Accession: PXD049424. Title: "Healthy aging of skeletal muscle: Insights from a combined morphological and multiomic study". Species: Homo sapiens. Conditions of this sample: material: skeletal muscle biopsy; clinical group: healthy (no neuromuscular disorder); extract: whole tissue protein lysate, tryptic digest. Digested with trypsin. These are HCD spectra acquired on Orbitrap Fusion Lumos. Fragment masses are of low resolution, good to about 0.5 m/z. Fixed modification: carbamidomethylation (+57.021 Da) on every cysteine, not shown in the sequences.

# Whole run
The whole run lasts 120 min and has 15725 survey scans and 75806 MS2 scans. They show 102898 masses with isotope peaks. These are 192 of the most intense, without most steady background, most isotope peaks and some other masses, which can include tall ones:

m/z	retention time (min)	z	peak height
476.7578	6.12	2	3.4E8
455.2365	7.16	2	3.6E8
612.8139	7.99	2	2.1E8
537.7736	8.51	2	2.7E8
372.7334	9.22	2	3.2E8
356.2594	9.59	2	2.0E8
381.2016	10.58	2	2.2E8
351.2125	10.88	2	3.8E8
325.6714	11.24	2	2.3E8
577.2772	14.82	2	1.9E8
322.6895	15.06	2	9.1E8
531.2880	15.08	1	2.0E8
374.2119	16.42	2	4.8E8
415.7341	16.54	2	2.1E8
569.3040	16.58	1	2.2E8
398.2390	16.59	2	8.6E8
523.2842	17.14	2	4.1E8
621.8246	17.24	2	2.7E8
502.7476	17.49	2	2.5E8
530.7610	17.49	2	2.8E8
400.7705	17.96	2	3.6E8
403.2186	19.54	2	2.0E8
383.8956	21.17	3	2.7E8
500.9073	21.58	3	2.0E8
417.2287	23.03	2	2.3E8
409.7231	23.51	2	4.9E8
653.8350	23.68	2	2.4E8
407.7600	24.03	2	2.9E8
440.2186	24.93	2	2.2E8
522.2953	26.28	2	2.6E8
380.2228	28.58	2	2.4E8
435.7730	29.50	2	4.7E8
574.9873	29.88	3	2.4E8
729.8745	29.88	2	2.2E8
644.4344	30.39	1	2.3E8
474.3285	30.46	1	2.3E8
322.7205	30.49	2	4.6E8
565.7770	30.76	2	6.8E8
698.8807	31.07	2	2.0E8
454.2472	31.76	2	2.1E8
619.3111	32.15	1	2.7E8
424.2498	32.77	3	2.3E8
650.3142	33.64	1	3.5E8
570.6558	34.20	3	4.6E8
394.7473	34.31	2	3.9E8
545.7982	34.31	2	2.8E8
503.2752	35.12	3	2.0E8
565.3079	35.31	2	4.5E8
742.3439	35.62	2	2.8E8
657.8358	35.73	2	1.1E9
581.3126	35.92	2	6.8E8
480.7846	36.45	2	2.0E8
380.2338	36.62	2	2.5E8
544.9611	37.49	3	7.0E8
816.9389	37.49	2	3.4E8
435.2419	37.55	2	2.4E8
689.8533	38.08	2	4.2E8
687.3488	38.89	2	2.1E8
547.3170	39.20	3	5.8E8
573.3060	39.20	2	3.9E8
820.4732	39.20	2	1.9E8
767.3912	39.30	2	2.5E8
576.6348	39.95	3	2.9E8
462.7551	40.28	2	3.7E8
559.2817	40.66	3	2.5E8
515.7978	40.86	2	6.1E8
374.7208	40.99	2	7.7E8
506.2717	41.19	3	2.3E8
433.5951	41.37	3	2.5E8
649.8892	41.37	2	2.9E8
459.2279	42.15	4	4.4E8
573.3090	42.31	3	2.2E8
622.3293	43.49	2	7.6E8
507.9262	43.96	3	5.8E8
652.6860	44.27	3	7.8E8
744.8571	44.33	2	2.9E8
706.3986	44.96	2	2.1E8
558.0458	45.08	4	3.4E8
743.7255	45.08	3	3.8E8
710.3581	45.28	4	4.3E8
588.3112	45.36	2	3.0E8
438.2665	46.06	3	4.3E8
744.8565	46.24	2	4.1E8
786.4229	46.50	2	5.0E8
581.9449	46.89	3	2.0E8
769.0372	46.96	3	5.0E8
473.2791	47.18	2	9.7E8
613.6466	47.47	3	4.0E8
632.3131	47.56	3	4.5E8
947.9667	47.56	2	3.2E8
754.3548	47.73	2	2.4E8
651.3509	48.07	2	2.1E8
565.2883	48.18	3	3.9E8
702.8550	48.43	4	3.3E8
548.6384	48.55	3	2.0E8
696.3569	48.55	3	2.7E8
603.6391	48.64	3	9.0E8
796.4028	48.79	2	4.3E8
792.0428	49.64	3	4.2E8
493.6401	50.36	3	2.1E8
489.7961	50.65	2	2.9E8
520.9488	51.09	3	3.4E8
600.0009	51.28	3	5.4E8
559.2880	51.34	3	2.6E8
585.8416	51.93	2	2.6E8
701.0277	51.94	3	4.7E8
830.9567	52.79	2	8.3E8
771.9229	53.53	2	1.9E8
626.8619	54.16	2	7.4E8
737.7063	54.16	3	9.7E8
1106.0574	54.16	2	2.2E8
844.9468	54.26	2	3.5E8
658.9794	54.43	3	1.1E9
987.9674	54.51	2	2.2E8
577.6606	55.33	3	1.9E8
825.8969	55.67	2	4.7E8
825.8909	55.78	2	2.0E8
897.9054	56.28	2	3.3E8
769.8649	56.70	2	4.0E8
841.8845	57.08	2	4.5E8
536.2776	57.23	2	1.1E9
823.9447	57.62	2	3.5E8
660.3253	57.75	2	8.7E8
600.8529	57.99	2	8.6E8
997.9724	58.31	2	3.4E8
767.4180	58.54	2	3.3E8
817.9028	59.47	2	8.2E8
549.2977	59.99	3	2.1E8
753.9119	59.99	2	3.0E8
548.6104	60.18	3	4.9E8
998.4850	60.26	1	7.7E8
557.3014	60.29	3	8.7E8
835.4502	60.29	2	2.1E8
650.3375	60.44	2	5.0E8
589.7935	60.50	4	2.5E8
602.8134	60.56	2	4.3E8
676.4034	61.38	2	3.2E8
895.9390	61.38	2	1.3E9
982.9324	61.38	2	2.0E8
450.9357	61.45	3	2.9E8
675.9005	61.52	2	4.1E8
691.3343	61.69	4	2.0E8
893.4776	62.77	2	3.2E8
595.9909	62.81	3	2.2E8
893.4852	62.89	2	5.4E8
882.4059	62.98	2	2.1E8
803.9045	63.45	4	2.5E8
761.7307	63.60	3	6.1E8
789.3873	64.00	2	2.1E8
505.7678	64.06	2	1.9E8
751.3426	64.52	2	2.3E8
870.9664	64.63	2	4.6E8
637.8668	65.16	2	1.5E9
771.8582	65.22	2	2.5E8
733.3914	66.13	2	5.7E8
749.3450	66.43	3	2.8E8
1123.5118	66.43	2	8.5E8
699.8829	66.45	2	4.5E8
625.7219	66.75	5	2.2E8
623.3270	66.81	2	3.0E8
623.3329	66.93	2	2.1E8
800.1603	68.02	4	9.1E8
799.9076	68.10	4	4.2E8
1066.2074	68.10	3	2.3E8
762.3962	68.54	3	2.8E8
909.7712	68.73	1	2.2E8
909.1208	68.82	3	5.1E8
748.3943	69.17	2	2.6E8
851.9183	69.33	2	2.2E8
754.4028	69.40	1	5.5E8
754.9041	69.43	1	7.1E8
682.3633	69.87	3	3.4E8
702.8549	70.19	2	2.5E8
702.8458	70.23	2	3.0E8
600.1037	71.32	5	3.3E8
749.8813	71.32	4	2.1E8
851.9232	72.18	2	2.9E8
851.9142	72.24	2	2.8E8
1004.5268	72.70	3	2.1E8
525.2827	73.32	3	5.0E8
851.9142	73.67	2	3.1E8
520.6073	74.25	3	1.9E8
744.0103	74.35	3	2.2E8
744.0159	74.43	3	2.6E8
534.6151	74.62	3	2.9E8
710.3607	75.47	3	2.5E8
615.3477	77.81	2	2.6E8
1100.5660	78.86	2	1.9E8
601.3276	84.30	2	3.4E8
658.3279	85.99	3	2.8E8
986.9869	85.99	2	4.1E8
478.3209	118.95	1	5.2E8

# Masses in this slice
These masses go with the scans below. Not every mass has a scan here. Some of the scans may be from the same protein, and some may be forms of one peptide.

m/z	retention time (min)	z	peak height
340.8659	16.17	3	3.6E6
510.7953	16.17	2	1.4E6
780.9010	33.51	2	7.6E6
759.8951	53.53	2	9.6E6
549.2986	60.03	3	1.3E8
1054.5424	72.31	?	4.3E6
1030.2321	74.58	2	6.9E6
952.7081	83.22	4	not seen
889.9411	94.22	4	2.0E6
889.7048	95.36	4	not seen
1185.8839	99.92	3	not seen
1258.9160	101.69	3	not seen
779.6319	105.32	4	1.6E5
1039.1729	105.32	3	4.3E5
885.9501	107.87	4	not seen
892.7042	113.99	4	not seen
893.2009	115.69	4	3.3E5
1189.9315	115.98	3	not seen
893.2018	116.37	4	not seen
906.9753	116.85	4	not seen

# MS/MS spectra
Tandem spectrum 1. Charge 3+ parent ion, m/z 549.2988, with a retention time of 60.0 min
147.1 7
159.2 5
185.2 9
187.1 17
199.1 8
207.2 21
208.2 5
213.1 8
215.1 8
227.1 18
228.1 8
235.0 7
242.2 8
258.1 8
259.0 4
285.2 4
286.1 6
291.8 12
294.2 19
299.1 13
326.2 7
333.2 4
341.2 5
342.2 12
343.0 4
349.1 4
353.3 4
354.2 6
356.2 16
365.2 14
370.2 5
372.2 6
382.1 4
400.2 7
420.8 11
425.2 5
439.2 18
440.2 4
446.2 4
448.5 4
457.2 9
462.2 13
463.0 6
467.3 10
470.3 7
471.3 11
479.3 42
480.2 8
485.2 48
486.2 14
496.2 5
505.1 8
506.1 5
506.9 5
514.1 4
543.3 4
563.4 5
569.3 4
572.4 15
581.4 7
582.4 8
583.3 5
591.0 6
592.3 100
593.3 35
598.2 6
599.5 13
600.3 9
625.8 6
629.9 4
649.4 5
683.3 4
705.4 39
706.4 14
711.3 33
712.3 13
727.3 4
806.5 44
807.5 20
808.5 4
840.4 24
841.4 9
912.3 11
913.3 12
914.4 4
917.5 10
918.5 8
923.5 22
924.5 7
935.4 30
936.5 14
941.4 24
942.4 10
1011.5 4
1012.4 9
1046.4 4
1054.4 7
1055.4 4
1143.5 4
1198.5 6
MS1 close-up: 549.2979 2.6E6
Peptide: LKGADPEETILNAFK
Assignment confidence: very high
Competing matches: -
Protein: Myosin regulatory light chain 2, ventricular/cardiac muscle isoform (MYL2, P10916)
Fragment assignments: y5 592.3 | b5 485.2 | y7 806.5 | y4 479.3 | y6 705.4 | y5 isotope 593.3 | b7 711.3 | y8 935.4 | b9 941.4 | b8 840.4 | b9-H2O 923.5 | y7 isotope 807.5 | y2 294.2 | b7++ 356.2 | y10-H2O++ 572.4 | y6 isotope 706.4 | y3 365.2 | b5 isotope 486.2 | y8 isotope 936.5 | b3 299.1 | y4-NH3 or b9-H2O++ 462.2 | b7 isotope 712.3 | a4 342.2 | b6++ 291.8 | b8++ 420.8 | b9++ 471.3 | y8-H2O 917.5 | b5-H2O 467.3 | b9 isotope 942.4 | b8 isotope 841.4 | a5 457.2 | b2 242.2 | y4 isotope 480.2 | b6 582.4 | y10++ 581.4 | b9-H2O isotope 924.5 | b10 1054.4 | y1 147.1 | b4 370.2 | b10 isotope 1055.4 | y10-H2O 1143.5

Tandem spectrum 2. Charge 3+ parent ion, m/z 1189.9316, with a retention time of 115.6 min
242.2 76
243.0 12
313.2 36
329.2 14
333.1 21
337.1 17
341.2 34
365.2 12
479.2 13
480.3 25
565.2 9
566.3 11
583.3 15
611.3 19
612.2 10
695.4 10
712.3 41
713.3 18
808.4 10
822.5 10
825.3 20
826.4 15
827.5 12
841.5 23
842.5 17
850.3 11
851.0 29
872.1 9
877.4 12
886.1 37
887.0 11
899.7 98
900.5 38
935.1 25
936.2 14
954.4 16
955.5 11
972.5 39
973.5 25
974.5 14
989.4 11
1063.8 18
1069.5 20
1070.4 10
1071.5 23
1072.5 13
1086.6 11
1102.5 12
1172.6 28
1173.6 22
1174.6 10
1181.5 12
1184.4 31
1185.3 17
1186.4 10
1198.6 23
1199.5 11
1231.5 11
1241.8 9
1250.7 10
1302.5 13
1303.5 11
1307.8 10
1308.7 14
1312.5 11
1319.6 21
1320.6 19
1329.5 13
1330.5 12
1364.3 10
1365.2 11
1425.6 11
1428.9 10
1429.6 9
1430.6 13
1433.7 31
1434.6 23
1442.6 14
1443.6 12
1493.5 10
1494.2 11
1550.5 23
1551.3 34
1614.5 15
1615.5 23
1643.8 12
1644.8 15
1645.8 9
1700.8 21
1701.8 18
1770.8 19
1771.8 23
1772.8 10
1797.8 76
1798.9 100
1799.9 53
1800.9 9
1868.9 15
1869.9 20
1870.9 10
Peptide: [Formyl]-VNVKNEEIDEMIKEAPGPINFTVFLTMFGEK
Assignment confidence: moderate
Competing matches: -
Protein: Myosin regulatory light chain 2, ventricular/cardiac muscle isoform (MYL2, P10916), if the peptide is right
Fragment assignments: y16 isotope 1798.9 | y16++ 899.7 | b2 242.2 | y16 1797.8 | y6 or b6 712.3 | y8 972.5 | b15++ 886.1 | a3 313.2 | b3 341.2 | y12 1433.7 | y15++ 851.0 | y10 1172.6 | y4 480.3 | y8 isotope 973.5 | y17++ 935.1 | b15 isotope 1771.8 | y27++ 1550.5 | b7 or b14-H2O++ 841.5 | y12 isotope 1434.6 | b10 or b21++ 1198.6 | y9 1071.5 | y10 isotope 1173.6 | y3 333.1 | y15 1700.8 | y11 1319.6 | y17 isotope 1869.9 | b9 1069.5 | y7 825.3 | b15 1770.8 | y5 611.3 | y11 isotope 1320.6 | y15 isotope 1701.8 | y19++ 1063.8 | y17 1868.9 | y14 isotope 1644.8 | b5 583.3 | y28++ 1614.5 | b12 1442.6 | b11 1329.5 | y9 isotope 1072.5 | b12 isotope 1443.6 | b10-NH3 1181.5 | y14 1643.8 | b11 isotope 1330.5 | b12-NH3 1425.6 | b5-NH3 566.3 | y26++ 1493.5 | b6-NH3 or y6-NH3 695.4 | b9 isotope 1070.4 | y25++ or b25++ 1428.9 | y24++ 1364.3 | y14++ 822.5 | y23++ 1307.8 | y7-NH3 808.4 | y5 isotope 612.2

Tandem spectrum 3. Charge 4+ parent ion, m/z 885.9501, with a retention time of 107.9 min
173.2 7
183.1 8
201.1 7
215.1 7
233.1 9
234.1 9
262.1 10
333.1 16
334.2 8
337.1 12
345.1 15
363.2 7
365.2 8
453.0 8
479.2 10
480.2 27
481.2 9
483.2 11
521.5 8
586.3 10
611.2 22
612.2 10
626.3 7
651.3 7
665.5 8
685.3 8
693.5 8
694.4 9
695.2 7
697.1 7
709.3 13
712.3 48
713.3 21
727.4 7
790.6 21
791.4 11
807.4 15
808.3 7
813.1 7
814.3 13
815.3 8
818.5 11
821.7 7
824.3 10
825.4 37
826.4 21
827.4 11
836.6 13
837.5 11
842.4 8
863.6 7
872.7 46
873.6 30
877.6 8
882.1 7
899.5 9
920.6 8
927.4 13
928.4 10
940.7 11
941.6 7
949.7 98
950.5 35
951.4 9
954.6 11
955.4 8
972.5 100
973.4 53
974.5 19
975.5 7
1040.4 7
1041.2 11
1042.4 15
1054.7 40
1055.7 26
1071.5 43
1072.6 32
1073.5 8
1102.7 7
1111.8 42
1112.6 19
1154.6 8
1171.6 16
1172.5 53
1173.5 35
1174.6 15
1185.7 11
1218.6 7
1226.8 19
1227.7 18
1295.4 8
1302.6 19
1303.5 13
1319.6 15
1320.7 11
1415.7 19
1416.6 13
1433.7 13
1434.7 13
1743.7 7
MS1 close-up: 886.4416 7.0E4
Peptide: VN[Deamidated]VKNEEIDEMIKEAPGPINFTVFLTMFGEK
Assignment confidence: high
Competing matches: VNVKN[Deamidated]EEIDEMIKEAPGPINFTVFLTMFGEK [very low]
Too few site-determining ions to place the modification firmly.
Protein: Myosin regulatory light chain 2, ventricular/cardiac muscle isoform (MYL2, P10916)
Fragment assignments (best match): y8 972.5 | b17++ 949.7 | y10 1172.5 | y8 isotope 973.4 | y6 712.3 | b15++ 872.7 | y9 1071.5 | b20++ 1111.8 | b19++ 1054.7 | y7 825.4 | y10 isotope 1173.5 | y9 isotope 1072.6 | y4 480.2 | y5 611.2 | b21+++ or y21+++ 790.6 | y7 isotope 826.4 | y6 isotope 713.3 | b22-H2O++ 1226.8 | b11 1302.6 | b10 1171.6 | y3 333.1 | y7-H2O 807.4 | b9 1042.4 | y11 1319.6 | b11 isotope 1303.5 | y12 1433.7 | b8 927.4 | b7 814.3 | y12 isotope 1434.7 | y11 isotope 1320.7 | y21++ 1185.7 | b10++ 586.3 | y5 isotope 612.2 | b22+++ 824.3 | b8 isotope 928.4 | y16++ or a8 899.5 | y6-H2O 694.4 | y4 isotope 481.2 | y10-H2O or b10-NH3 1154.6 | b6 685.3 | b7 isotope 815.3 | b20-H2O++ 1102.7 | b2 215.1 | b15 1743.7 | y7-H2O isotope 808.3 | b15-H2O++ 863.6

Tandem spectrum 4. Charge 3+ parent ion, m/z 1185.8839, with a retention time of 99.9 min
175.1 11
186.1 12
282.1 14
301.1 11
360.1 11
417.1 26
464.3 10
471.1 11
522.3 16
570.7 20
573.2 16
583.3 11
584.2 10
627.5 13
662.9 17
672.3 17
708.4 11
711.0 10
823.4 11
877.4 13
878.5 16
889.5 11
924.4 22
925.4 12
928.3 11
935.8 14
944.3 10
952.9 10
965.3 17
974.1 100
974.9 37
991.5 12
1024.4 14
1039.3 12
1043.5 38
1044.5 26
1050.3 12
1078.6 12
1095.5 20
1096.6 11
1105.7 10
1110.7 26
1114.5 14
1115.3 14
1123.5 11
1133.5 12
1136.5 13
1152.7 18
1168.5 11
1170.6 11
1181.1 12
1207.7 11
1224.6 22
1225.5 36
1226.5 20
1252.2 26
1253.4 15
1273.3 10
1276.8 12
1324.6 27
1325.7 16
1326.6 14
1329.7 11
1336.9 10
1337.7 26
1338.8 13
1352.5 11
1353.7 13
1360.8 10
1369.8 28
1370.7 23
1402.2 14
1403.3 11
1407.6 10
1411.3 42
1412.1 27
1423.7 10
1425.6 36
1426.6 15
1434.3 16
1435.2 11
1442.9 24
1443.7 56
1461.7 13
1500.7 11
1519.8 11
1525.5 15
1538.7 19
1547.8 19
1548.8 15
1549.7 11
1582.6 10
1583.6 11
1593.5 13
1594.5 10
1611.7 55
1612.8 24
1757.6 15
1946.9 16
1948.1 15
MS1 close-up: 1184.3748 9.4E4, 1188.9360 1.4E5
Peptide: AGGANSN[Deamidated]VFSM[Oxidation]FEQTQIQEFKEAFTIMDQNR
Assignment confidence: high
Competing matches: AGGAN[Deamidated]SNVFSM[Oxidation]FEQTQIQEFKEAFTIMDQNR [very low]
Too few site-determining ions to place the modification firmly.
Protein: Myosin regulatory light chain 2, ventricular/cardiac muscle isoform (MYL2, P10916)
Fragment assignments (best match): y13-NH3 1611.7 | y20++ 1252.2 | y3 417.1 | y13-NH3 isotope 1612.8 | y23++ 1442.9 | y10 1224.6 | y9 1095.5 | b8 672.3 | b7 573.2 | y15++ 935.8 | y8 1024.4 | y18++ 1114.5 | y26++ 1593.5 | y7 877.4 | b3 186.1 | y17++ 1050.3 | y9 isotope 1096.6 | y1 175.1 | y11 1352.5 | b10-NH3 889.5 | b13 1329.7

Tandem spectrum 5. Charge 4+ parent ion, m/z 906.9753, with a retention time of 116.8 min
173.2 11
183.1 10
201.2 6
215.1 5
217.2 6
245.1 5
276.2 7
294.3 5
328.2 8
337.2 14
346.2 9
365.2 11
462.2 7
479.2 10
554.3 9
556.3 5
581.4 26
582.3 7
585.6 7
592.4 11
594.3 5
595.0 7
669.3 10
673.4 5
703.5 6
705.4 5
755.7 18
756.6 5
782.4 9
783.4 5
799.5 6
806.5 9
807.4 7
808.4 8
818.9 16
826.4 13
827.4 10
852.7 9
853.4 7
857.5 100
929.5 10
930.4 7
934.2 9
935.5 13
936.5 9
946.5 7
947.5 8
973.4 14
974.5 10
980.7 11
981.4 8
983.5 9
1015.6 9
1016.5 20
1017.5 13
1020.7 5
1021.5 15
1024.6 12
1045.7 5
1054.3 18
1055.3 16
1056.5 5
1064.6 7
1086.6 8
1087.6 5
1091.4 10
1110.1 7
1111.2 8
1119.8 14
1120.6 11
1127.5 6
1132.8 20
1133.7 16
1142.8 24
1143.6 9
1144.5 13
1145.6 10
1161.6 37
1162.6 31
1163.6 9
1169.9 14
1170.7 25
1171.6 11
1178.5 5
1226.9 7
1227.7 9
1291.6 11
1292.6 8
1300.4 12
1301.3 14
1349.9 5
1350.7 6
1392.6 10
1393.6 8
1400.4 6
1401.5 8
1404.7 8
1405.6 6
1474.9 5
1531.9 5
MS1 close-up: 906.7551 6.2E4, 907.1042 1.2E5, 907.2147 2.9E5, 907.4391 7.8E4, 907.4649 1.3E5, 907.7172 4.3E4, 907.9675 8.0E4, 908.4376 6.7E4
Relative to scan 1, this peptide measures about 1979.00 Da heavier. The peaks in common include that scan's y2, y3, y4, y5, y6, y7, y8 and y10++.
Peptide: EAPGPINFTVFLTMFGEKLKGADPEETILNAFK
Assignment confidence: very high
Competing matches: -
Protein: Myosin regulatory light chain 2, ventricular/cardiac muscle isoform (MYL2, P10916)
Fragment assignments: y10 1161.6 | y10 isotope 1162.6 | y10++ 581.4 | y19++ 1054.3 | b4-H2O 337.2 | y20++ 1119.8 | b8 826.4 | y10-NH3 1144.5 | y8 935.5 | y23++ 1300.4 | a2 173.2 | y3 365.2 | y5 592.4 | y18++ 980.7 | b2-H2O or y3++ 183.1 | y10-NH3 isotope 1145.6 | y4 479.2 | y8 isotope 936.5 | y7 806.5 | y13 1404.7 | b8-H2O 808.4 | y9 1064.6 | y2-H2O 276.2 | y4-NH3 462.2 | y22++ 1226.9 | y13 isotope 1405.6 | b2 201.2 | y25++ 1400.4 | y24++ 1349.9 | y2 294.3 | y6 705.4

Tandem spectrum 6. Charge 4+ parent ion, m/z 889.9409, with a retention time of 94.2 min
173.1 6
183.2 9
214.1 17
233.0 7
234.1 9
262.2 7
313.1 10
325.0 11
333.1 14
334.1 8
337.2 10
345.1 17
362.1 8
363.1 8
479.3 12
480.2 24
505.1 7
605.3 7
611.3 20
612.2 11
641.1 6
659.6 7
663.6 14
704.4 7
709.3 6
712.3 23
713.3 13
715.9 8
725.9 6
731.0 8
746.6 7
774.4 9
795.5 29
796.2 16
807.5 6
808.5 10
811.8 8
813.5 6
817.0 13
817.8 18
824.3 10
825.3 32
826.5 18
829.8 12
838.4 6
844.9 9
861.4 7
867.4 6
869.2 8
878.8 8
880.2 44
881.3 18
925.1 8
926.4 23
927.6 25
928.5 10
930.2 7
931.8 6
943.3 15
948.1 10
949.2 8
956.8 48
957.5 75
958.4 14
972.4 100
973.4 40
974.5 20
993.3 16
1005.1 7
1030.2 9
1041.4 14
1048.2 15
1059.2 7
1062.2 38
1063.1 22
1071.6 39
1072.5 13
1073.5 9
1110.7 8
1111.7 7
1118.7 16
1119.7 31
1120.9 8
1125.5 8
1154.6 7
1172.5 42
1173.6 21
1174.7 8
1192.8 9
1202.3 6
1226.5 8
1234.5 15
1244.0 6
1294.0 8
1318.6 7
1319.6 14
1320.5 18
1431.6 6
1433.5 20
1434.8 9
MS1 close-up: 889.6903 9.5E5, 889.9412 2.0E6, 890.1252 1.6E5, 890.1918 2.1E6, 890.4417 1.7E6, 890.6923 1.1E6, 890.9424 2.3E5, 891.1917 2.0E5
Compared with scan 3, the neutral mass is about 15.96 Da heavier. The peaks in common include that scan's y4, y5, y6, y7, y8, y9, y10 and y11. Shifted by that mass, divided by the ion's charge: scan 3's b15++ to 880.2, b20++ to 1119.7.
Peptide: VNVKNEEIDEM[Oxidation]IKEAPGPIN[Deamidated]FTVFLTMFGEK
Assignment confidence: moderate
Competing matches: VNVKNEEIDEM[Oxidation]IKEAPGPINFTVFLTMFGEK selected as M+1 [very low]
Protein: Myosin regulatory light chain 2, ventricular/cardiac muscle isoform (MYL2, P10916), if the peptide is right
Fragment assignments (best match): y8 972.4 | b17++ 956.8 | b15++ 880.2 | y10 1172.5 | y8 isotope 973.4 | y9 1071.6 | b19++ 1062.2 | y7 825.3 | b20++ 1119.7 | y4 480.2 | y6 712.3 | b8 926.4 | y10 isotope 1173.6 | y5 611.3 | b2 214.1 | b22-H2O++ 1234.5 | y11 1319.6 | y3 333.1 | b9 1041.4 | y6 isotope 713.3 | y9 isotope 1072.5 | b3 313.1 | b17-H2O++ 948.1 | y13++ 774.4 | b20-H2O++ 1110.7 | b12++ 715.9 | y10-H2O 1154.6 | b7 813.5 | b22++ 1244.0

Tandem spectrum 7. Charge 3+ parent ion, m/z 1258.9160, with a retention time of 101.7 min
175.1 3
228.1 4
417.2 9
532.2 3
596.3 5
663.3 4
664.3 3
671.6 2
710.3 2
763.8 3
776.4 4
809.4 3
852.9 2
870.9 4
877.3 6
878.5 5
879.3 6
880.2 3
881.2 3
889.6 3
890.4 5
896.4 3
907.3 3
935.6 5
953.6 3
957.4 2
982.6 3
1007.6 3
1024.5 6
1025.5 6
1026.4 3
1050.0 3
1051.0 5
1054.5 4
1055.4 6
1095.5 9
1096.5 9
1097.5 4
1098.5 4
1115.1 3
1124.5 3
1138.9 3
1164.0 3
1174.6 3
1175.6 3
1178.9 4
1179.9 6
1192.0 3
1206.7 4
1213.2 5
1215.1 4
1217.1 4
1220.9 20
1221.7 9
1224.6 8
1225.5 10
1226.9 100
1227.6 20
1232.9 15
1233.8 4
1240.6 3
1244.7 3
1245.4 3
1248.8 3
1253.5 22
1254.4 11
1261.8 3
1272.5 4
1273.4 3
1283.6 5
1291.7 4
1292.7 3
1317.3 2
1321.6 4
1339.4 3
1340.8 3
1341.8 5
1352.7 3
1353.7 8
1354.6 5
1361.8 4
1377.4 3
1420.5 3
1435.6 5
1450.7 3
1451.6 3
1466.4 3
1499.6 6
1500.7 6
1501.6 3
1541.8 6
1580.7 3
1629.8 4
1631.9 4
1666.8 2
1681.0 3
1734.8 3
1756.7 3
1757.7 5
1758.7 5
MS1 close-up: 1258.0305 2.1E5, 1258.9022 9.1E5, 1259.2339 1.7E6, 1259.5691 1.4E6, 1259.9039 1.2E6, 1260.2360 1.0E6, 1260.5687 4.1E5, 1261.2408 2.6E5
Compared with scan 4, the neutral mass is about 219.10 Da heavier. Recurring here: scan 4's y1, y3, y7, y8, y9, y10 and y17++.
Peptide: RAGGANS[Phospho]NVFSMFEQTQIQEFKEAFTIMDQNR
Assignment confidence: high
Competing matches: -
Protein: Myosin regulatory light chain 2, ventricular/cardiac muscle isoform (MYL2, P10916)
Fragment assignments: y9 1095.5 | y3 417.2 | y10 1224.6 | y8 1024.5 | y7 877.3 | b7-H3PO4 596.3 | y5 663.3 | b12 1272.5 | y6 776.4 | b2 228.1 | b13-H3PO4 1321.6 | b10 1054.5 | b23-H3PO4++ 1291.7 | b23++ 1340.8 | y17++ 1050.0 | b14-H3PO4 1450.7 | b12-H3PO4 1174.6 | b9-H3PO4 809.4 | b17++ 953.6 | y14 1756.7 | b9 907.3 | y1 175.1 | b12-H3PO4 isotope 1175.6 | y4 532.2 | b12 isotope 1273.4

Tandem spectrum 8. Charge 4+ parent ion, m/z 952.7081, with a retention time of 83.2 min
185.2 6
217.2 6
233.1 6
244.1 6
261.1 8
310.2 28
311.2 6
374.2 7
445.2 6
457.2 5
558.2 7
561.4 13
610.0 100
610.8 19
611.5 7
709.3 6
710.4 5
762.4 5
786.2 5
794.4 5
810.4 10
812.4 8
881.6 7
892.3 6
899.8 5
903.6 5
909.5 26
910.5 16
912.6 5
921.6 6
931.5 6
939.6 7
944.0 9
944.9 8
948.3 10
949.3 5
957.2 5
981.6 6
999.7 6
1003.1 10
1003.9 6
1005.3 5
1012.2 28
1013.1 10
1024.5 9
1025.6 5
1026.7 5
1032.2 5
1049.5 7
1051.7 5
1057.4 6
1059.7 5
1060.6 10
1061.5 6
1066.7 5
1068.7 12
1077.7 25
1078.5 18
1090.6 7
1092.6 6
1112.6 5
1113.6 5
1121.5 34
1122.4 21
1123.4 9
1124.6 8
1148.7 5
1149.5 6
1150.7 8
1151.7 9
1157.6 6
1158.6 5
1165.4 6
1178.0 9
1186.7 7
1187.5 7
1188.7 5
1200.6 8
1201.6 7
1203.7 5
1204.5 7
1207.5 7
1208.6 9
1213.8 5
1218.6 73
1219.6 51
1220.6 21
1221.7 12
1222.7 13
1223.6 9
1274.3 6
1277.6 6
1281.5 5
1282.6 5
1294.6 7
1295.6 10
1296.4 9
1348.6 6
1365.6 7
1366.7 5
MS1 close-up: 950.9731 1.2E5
Peptide: EMLTTQAERFSKEEVDQMFAAFPPDVTGNLDYK
Assignment confidence: high
Competing matches: -
Protein: Myosin regulatory light chain 2, ventricular/cardiac muscle isoform (MYL2, P10916)
Fragment assignments: y11++ 610.0 | y11 1218.6 | y11 isotope 1219.6 | y10 1121.5 | y2 310.2 | b17++ 1012.2 | y8 909.5 | b18++ 1077.7 | y10 isotope 1122.4 | y8 isotope 910.5 | y10++ 561.4 | b18-H2O++ 1068.7 | b9 1060.6 | b22++ 1295.6 | y7 810.4 | b17-H2O++ 1003.1 | y9 1024.5 | b20-NH3++ or b20-H2O++ 1178.0 | b2 261.1 | y11-H2O 1200.6 | b11 1294.6 | b10 1207.5 | b20++ 1186.7 | b3 374.2 | b9 isotope 1061.5 | y6 709.3 | y12-NH3 1348.6 | a2 233.1 | b11-NH3 1277.6 | y9 isotope 1025.6 | b4-H2O 457.2

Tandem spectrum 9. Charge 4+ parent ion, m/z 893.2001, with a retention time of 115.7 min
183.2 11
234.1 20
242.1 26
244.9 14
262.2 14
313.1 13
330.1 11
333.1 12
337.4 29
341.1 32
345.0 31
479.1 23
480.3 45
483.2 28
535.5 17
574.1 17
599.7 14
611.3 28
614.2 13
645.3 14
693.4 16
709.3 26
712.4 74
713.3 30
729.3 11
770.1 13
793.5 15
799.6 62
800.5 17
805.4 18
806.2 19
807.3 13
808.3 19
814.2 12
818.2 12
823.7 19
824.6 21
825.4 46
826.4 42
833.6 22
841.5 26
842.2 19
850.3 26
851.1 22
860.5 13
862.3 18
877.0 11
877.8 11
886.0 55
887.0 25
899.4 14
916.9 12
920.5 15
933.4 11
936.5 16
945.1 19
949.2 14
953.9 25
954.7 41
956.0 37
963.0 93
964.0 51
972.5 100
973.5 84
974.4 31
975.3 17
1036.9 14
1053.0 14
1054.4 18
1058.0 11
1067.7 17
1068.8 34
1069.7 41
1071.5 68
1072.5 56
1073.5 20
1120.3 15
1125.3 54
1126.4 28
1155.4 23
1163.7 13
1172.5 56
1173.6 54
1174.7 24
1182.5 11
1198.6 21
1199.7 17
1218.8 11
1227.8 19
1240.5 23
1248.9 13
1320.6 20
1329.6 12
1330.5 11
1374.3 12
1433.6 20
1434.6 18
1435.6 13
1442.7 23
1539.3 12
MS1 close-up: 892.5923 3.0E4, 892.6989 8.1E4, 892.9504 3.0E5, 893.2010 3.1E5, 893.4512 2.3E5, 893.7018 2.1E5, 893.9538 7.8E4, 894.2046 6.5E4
Peptide: VNVK[Methyl]NEEIDEM[Oxidation]IKEAPGPINFTVFLTMFGEK
Assignment confidence: very low
Competing matches: VNVKNEEID[Methyl]EM[Oxidation]IKEAPGPINFTVFLTMFGEK [very low]; VNVKNEE[Methyl]IDEM[Oxidation]IKEAPGPINFTVFLTMFGEK [very low]; VNVKNE[Methyl]EIDEM[Oxidation]IKEAPGPINFTVFLTMFGEK [very low]
Too few site-determining ions to place the modification firmly.
Protein: Myosin regulatory light chain 2, ventricular/cardiac muscle isoform (MYL2, P10916), if the peptide is right
Fragment assignments (best match): y8 972.5 | y6 712.4 | y9 1071.5 | y9 isotope 1072.5 | y10 1172.5 | y7 825.4 | y4 480.3 | b19++ 1068.8 | y6 isotope 713.3 | y5 611.3 | y12 1433.6 | y12 isotope 1434.6 | y20++ 1120.3 | y16++ 899.4 | b3 313.1 | y3 333.1

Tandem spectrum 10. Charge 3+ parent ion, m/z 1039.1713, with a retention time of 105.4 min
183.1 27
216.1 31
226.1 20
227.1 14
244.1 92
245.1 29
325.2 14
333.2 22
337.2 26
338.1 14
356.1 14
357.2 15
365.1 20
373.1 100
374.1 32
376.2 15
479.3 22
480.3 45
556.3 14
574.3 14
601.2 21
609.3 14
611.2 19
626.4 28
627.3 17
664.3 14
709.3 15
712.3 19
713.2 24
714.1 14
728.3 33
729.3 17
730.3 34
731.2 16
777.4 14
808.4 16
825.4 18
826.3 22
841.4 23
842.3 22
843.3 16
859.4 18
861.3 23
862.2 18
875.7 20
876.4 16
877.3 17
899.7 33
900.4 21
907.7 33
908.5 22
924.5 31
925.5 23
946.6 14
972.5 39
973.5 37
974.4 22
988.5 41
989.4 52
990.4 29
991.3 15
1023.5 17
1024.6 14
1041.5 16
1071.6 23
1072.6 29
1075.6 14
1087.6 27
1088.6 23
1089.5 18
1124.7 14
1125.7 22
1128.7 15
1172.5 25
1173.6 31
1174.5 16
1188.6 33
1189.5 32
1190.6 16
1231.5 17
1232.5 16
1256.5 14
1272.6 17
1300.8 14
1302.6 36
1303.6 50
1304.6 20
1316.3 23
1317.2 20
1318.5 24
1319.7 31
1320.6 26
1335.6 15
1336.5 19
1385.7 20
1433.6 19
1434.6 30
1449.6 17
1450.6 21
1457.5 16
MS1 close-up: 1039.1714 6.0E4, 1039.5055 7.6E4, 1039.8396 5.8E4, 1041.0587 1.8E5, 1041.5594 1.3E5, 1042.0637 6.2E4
Peptide: NEEIDEMIKEAPGPINFTVFLTM[Oxidation]FGEK
Assignment confidence: very high
Competing matches: -
Protein: Myosin regulatory light chain 2, ventricular/cardiac muscle isoform (MYL2, P10916)
Fragment assignments: b3 373.1 | b2 244.1 | y4 480.3 | y8 988.5 | b11 1302.6 | b6 730.3 | y16++ 907.7 | y10 1188.6 | y6 728.3 | y10 isotope 1189.5 | b3 isotope 374.1 | a2 216.1 | y9 1087.6 | b6-NH3 713.2 | b7 861.3 | y9 isotope 1088.6 | y7 841.4 | y19++ 1071.6 | y3 333.2 | b5 601.2 | b6-H2O 712.3 | y15++ 859.4 | y6 isotope 729.3 | y12 1449.6 | b10 1231.5 | y5 627.3 | b10 isotope 1232.5 | b6 isotope 731.2 | y11 1335.6 | b6-NH3 isotope 714.1 | b14++ 777.4 | b3-NH3 356.1

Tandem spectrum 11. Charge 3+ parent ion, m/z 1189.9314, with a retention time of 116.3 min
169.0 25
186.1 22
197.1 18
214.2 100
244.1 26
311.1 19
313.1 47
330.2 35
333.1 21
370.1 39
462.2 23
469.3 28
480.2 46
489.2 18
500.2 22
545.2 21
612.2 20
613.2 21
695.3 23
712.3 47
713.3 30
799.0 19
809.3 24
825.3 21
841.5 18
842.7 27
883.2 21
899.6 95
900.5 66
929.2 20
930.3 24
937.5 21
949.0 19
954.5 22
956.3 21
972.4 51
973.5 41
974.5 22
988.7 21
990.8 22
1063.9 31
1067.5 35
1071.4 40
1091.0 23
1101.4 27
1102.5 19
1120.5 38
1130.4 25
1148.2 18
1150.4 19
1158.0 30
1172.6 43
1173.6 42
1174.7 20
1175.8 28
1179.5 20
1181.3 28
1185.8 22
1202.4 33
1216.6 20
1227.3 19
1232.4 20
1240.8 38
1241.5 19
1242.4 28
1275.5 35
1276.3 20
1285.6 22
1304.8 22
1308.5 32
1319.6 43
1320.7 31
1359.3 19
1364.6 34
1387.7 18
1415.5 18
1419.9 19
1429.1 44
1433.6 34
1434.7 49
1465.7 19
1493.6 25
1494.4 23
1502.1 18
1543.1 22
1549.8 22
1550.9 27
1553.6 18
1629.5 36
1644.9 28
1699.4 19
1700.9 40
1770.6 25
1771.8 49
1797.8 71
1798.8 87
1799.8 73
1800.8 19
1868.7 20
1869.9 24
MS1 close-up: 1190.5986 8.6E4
Compared with scan 3, this peptide measures about 27.00 Da heavier. Recurring here: scan 3's y4, y7, y8, y9, y10, y11, y12 and y21++.
Peptide: VNVK[Formyl]NEEIDEMIKEAPGPINFTVFLTMFGEK
Assignment confidence: high
Competing matches: -
Protein: Myosin regulatory light chain 2, ventricular/cardiac muscle isoform (MYL2, P10916)
Fragment assignments: b2 214.2 | y16++ 899.6 | y16 isotope 1798.8 | y16 1797.8 | y8 972.4 | y6 or b6 712.3 | b3 313.1 | y4 480.2 | y25++ or b25++ 1429.1 | y11 1319.6 | y10 1172.6 | y9 1071.4 | y15 1700.9 | y20++ 1120.5 | y24++ 1364.6 | y12 1433.6 | y11 isotope 1320.7 | y19++ 1063.9 | b4 469.3 | y26++ 1493.6 | y4-H2O 462.2 | b6-NH3 or y6-NH3 695.3 | y21++ 1185.8 | b8 or y8-H2O 954.5 | a2 186.1 | y3 333.1 | b8-NH3 937.5 | y7 825.3 | b7 or b14-H2O++ 841.5 | b2-NH3 197.1 | b13-NH3 1553.6

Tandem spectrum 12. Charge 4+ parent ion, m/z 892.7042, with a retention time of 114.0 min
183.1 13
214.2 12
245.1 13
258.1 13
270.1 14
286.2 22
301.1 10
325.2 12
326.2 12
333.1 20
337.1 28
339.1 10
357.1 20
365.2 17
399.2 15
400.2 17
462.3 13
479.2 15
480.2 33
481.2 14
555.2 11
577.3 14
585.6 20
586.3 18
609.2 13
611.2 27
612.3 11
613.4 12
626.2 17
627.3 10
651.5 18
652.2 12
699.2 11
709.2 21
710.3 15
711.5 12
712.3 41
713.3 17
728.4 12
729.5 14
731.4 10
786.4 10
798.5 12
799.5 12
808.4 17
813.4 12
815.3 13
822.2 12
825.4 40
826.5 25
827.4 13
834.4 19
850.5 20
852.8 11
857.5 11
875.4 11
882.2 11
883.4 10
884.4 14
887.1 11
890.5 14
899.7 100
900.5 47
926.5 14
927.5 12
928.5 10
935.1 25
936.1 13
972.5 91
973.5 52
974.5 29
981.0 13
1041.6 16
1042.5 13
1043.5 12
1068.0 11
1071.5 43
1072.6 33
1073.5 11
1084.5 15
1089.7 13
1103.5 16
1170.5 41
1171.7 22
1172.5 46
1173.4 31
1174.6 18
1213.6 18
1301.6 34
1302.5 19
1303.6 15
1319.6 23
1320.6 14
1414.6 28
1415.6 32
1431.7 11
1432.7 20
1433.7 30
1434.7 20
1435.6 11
Same neutral mass as scan 11, in a different charge state, but 2 min earlier. A modification may sit on another residue here, which would move the fragments between the two sites. The peaks in common include that scan's y4, y7, y8, y9, y10, y11, y12 and y16++.
Peptide: VNVKNEEIDEMIK[Formyl]EAPGPINFTVFLTMFGEK
Assignment confidence: high
Competing matches: -
Protein: Myosin regulatory light chain 2, ventricular/cardiac muscle isoform (MYL2, P10916)
Fragment assignments: y16++ 899.7 | y8 972.5 | y8 isotope 973.5 | y10 1172.5 | y9 1071.5 | y6 712.3 | b10 1170.5 | y7 825.4 | b11 1301.6 | y9 isotope 1072.6 | y4 480.2 | y10 isotope 1173.4 | y12 1433.7 | b12 1414.6 | y5 611.2 | y17++ 935.1 | y7 isotope 826.5 | y11 1319.6 | b10 isotope 1171.7 | b14++ 850.5 | y12 isotope 1434.7 | y3 333.1 | b11 isotope 1302.5 | y7-NH3 808.4 | y6 isotope 713.3 | y4 isotope 481.2 | y11 isotope 1320.6 | y2-H2O 258.1 | b2 214.2 | b7 813.4 | b19++ 1068.0 | b5 555.2 | y5 isotope 612.3

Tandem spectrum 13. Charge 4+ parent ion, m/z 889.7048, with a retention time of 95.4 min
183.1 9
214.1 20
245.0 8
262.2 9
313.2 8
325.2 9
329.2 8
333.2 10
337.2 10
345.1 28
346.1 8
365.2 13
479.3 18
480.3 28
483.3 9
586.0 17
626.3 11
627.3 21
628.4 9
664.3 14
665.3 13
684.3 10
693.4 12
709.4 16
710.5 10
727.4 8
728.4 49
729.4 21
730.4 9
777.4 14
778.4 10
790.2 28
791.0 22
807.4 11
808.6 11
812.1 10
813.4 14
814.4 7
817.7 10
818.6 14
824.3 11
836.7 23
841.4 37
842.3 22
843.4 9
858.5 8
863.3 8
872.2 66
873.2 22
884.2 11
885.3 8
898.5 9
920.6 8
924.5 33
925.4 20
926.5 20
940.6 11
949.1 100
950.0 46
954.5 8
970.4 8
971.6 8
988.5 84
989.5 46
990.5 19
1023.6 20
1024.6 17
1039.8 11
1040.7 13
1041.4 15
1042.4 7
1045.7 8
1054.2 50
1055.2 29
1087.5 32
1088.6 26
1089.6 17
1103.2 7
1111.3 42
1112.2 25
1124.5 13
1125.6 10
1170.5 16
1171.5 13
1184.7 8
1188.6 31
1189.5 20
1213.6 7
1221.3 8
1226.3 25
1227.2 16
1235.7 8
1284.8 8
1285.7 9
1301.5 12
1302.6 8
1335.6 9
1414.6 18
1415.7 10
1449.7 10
Relative to scan 10, the neutral mass is about 440.30 Da heavier. The peaks in common include scan 10's y5, y6, y7, y8, y9, y10, y11 and y12. Shifted by that mass: that scan's b2 to 684.3 (b6 here), b3 to 813.4 (b7 here), b5 to 1041.4 (b9 here), b6 to 1170.5 (b10 here), b7 to 1301.5 (b11 here).
Peptide: VNVKNEEIDEMIKEAPGPINFTVFLTM[Oxidation]FGEK
Assignment confidence: high
Competing matches: -
Protein: Myosin regulatory light chain 2, ventricular/cardiac muscle isoform (MYL2, P10916)
Fragment assignments: b17++ 949.1 | y8 988.5 | b15++ 872.2 | b19++ 1054.2 | y6 728.4 | y8 isotope 989.5 | b20++ 1111.3 | y7 841.4 | y9 1087.5 | y10 1188.6 | y4 480.3 | y9 isotope 1088.6 | b22-H2O++ 1226.3 | b14++ 836.7 | y7 isotope 842.3 | y5 627.3 | y6 isotope 729.4 | y10 isotope 1189.5 | b8 926.5 | b2 214.1 | b12 or b25++ 1414.6 | b10++ 586.0 | b10 1170.5 | b9 1041.4 | b7 813.4 | b11 1301.5 | y3 333.2 | b6 684.3 | y12 1449.7 | y11 1335.6 | a8 or y16-H2O++ 898.5 | y5 isotope 628.4 | b11 isotope 1302.6 | b23++ 1284.8 | b16++ 920.6 | b3 313.2 | y8-H2O 970.4 | b9 isotope 1042.4 | b7 isotope 814.4

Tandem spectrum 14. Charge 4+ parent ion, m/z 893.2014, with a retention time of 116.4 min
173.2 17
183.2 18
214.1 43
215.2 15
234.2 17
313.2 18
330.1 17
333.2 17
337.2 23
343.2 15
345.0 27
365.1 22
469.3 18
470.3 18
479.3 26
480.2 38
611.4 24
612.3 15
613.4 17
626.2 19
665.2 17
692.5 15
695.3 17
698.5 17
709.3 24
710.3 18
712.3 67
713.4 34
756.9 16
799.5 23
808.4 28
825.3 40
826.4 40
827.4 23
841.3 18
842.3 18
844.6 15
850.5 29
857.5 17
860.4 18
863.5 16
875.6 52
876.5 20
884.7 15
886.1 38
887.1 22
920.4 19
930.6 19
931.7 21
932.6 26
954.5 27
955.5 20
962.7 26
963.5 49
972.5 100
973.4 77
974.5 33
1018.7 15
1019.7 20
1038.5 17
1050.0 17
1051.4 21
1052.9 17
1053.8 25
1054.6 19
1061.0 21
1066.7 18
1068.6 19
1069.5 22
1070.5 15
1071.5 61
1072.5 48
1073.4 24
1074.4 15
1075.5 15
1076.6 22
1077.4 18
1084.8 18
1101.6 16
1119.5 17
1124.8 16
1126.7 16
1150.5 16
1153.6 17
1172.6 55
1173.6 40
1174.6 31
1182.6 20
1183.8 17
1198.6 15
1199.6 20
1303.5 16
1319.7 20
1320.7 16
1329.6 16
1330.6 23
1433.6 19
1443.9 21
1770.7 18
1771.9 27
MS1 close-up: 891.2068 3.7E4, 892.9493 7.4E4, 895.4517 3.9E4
Peptide: no confident match

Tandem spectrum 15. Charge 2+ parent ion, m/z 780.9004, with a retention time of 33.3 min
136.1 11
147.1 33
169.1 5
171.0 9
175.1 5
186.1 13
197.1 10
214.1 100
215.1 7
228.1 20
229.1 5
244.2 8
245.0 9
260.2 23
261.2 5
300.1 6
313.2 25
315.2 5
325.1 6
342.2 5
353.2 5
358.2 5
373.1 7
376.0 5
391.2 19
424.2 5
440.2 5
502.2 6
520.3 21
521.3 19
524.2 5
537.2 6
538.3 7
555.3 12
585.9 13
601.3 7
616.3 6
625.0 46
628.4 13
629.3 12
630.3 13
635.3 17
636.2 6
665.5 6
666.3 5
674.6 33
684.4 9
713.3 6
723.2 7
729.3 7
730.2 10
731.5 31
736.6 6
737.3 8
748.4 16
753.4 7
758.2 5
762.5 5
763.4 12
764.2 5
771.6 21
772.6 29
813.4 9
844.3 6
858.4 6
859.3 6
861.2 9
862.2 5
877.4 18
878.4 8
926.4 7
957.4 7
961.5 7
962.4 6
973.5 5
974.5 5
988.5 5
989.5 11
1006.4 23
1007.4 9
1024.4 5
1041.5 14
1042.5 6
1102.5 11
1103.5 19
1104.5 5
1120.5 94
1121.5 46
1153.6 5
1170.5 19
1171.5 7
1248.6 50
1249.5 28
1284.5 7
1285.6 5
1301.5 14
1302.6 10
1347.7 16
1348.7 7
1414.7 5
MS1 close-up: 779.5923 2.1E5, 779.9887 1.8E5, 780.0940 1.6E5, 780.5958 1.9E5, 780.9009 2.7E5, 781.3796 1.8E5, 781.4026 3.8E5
Against scan 13, the neutral mass is about 1995.00 Da lighter. Recurring here: that scan's b3, b6, b7, b8, b9, b10, b10++ and b11.
Peptide: VNVKNEEIDEMIK
Assignment confidence: very high
Competing matches: -
Protein: Myosin regulatory light chain 2, ventricular/cardiac muscle isoform (MYL2, P10916)
Fragment assignments: b2 214.1 | y9 1120.5 | y10 1248.6 | y9 isotope 1121.5 | y10++ 625.0 | y1 147.1 | y11++ 674.6 | y12++ 731.5 | y10 isotope 1249.5 | b3 313.2 | y2 260.2 | y8 1006.4 | y4 520.3 | b10 1170.5 | y3 391.2 | y9-NH3 1103.5 | y7 877.4 | y5 635.3 | y6 748.4 | y11 1347.7 | b11 1301.5 | b9 1041.5 | a2 186.1 | b10++ 585.9 | b5 555.3 | y8-NH3 989.5 | y9-H2O 1102.5 | b2-NH3 197.1 | b11 isotope 1302.6 | b7 813.4 | y8 isotope 1007.4 | b6 684.4 | y7 isotope 878.4 | b11-NH3 1284.5 | y11 isotope 1348.7 | b10 isotope 1171.5 | b8 926.4 | b5-NH3 538.3 | y5 isotope 636.2 | b9 isotope 1042.5 | b5-H2O 537.2 | y4-H2O 502.2 | b11-NH3 isotope 1285.6 | b10-NH3 1153.6 | b9-NH3 1024.4 | b12 1414.7 | b4-NH3 424.2 | y8-H2O 988.5 | y9-NH3 isotope 1104.5

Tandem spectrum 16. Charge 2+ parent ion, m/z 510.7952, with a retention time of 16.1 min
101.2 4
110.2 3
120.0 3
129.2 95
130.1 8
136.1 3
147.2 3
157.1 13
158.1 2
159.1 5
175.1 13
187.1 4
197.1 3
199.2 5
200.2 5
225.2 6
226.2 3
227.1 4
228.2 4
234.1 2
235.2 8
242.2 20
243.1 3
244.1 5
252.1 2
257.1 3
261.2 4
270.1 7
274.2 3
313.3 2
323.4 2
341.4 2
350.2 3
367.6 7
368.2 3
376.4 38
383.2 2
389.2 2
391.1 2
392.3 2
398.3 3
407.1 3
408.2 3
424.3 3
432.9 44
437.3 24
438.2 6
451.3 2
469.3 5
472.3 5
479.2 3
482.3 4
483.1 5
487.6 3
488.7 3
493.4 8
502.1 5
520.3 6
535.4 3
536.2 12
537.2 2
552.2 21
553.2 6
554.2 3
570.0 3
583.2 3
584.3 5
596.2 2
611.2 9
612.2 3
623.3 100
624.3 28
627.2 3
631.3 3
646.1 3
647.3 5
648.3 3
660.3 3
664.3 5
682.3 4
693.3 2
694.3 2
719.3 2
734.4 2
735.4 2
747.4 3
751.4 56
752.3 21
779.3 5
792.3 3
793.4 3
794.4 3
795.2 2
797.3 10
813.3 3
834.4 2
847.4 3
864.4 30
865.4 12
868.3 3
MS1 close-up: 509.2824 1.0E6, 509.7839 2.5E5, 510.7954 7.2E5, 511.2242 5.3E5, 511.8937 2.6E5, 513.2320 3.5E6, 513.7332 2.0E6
Peptide: GVLKADYVR
Assignment confidence: very high
Competing matches: -
Protein: Myosin regulatory light chain 2, ventricular/cardiac muscle isoform (MYL2, P10916)
Fragment assignments: y5 623.3 | a2 129.2 | y6 751.4 | y7++ 432.9 | y6++ 376.4 | y7 864.4 | y5 isotope 624.3 | y3 437.3 | y6 isotope 752.3 | y4 552.2 | a3 242.2 | b2 157.1 | y1 175.1 | y7 isotope 865.4 | b3 270.1 | y4 isotope 553.2 | y3 isotope 438.2 | b5 469.3 | b6 584.3 | y2-NH3 257.1 | Imm-Y 136.1 | y2 274.2 | b7 747.4 | y7-NH3 847.4 | b4 398.3 | b5-H2O 451.3 | b3-H2O 252.1

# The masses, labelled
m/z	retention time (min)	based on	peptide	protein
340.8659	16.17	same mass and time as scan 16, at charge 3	GVLKADYVR	MYL2
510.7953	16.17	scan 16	GVLKADYVR	MYL2
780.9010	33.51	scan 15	VNVKNEEIDEMIK	MYL2
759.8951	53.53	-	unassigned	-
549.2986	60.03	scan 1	LKGADPEETILNAFK	MYL2
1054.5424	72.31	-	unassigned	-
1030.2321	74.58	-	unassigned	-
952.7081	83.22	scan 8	EMLTTQAERFSKEEVDQMFAAFPPDVTGNLDYK	MYL2
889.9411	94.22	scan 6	VNVKNEEIDEM[Oxidation]IKEAPGPIN[Deamidated]FTVFLTMFGEK (uncertain)	MYL2, if the peptide is right
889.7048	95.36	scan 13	VNVKNEEIDEMIKEAPGPINFTVFLTM[Oxidation]FGEK	MYL2
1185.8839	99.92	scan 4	AGGANSN[Deamidated]VFSM[Oxidation]FEQTQIQEFKEAFTIMDQNR (site uncertain)	MYL2
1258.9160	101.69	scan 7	RAGGANS[Phospho]NVFSMFEQTQIQEFKEAFTIMDQNR	MYL2
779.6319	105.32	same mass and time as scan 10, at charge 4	NEEIDEMIKEAPGPINFTVFLTM[Oxidation]FGEK	MYL2
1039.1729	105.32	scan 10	NEEIDEMIKEAPGPINFTVFLTM[Oxidation]FGEK	MYL2
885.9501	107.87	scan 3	VN[Deamidated]VKNEEIDEMIKEAPGPINFTVFLTMFGEK (site uncertain)	MYL2
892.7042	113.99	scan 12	VNVKNEEIDEMIK[Formyl]EAPGPINFTVFLTMFGEK	MYL2
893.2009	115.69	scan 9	VNVK[Methyl]NEEIDEM[Oxidation]IKEAPGPINFTVFLTMFGEK (only a guess)	MYL2, if the peptide is right
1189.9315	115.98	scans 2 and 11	VNVK[Formyl]NEEIDEMIKEAPGPINFTVFLTMFGEK	MYL2
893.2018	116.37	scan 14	unassigned	-
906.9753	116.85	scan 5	EAPGPINFTVFLTMFGEKLKGADPEETILNAFK	MYL2

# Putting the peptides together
- Scans 1, 3, 4, 5, 7, 8, 10, 11, 12, 13, 15 and 16: 9 peptides of Myosin regulatory light chain 2, ventricular/cardiac muscle isoform (MYL2, P10916). These scans cover residues 9-40, 59-104 and 112-153 of its 166 residues. Scans 2, 6 and 9 may belong here too.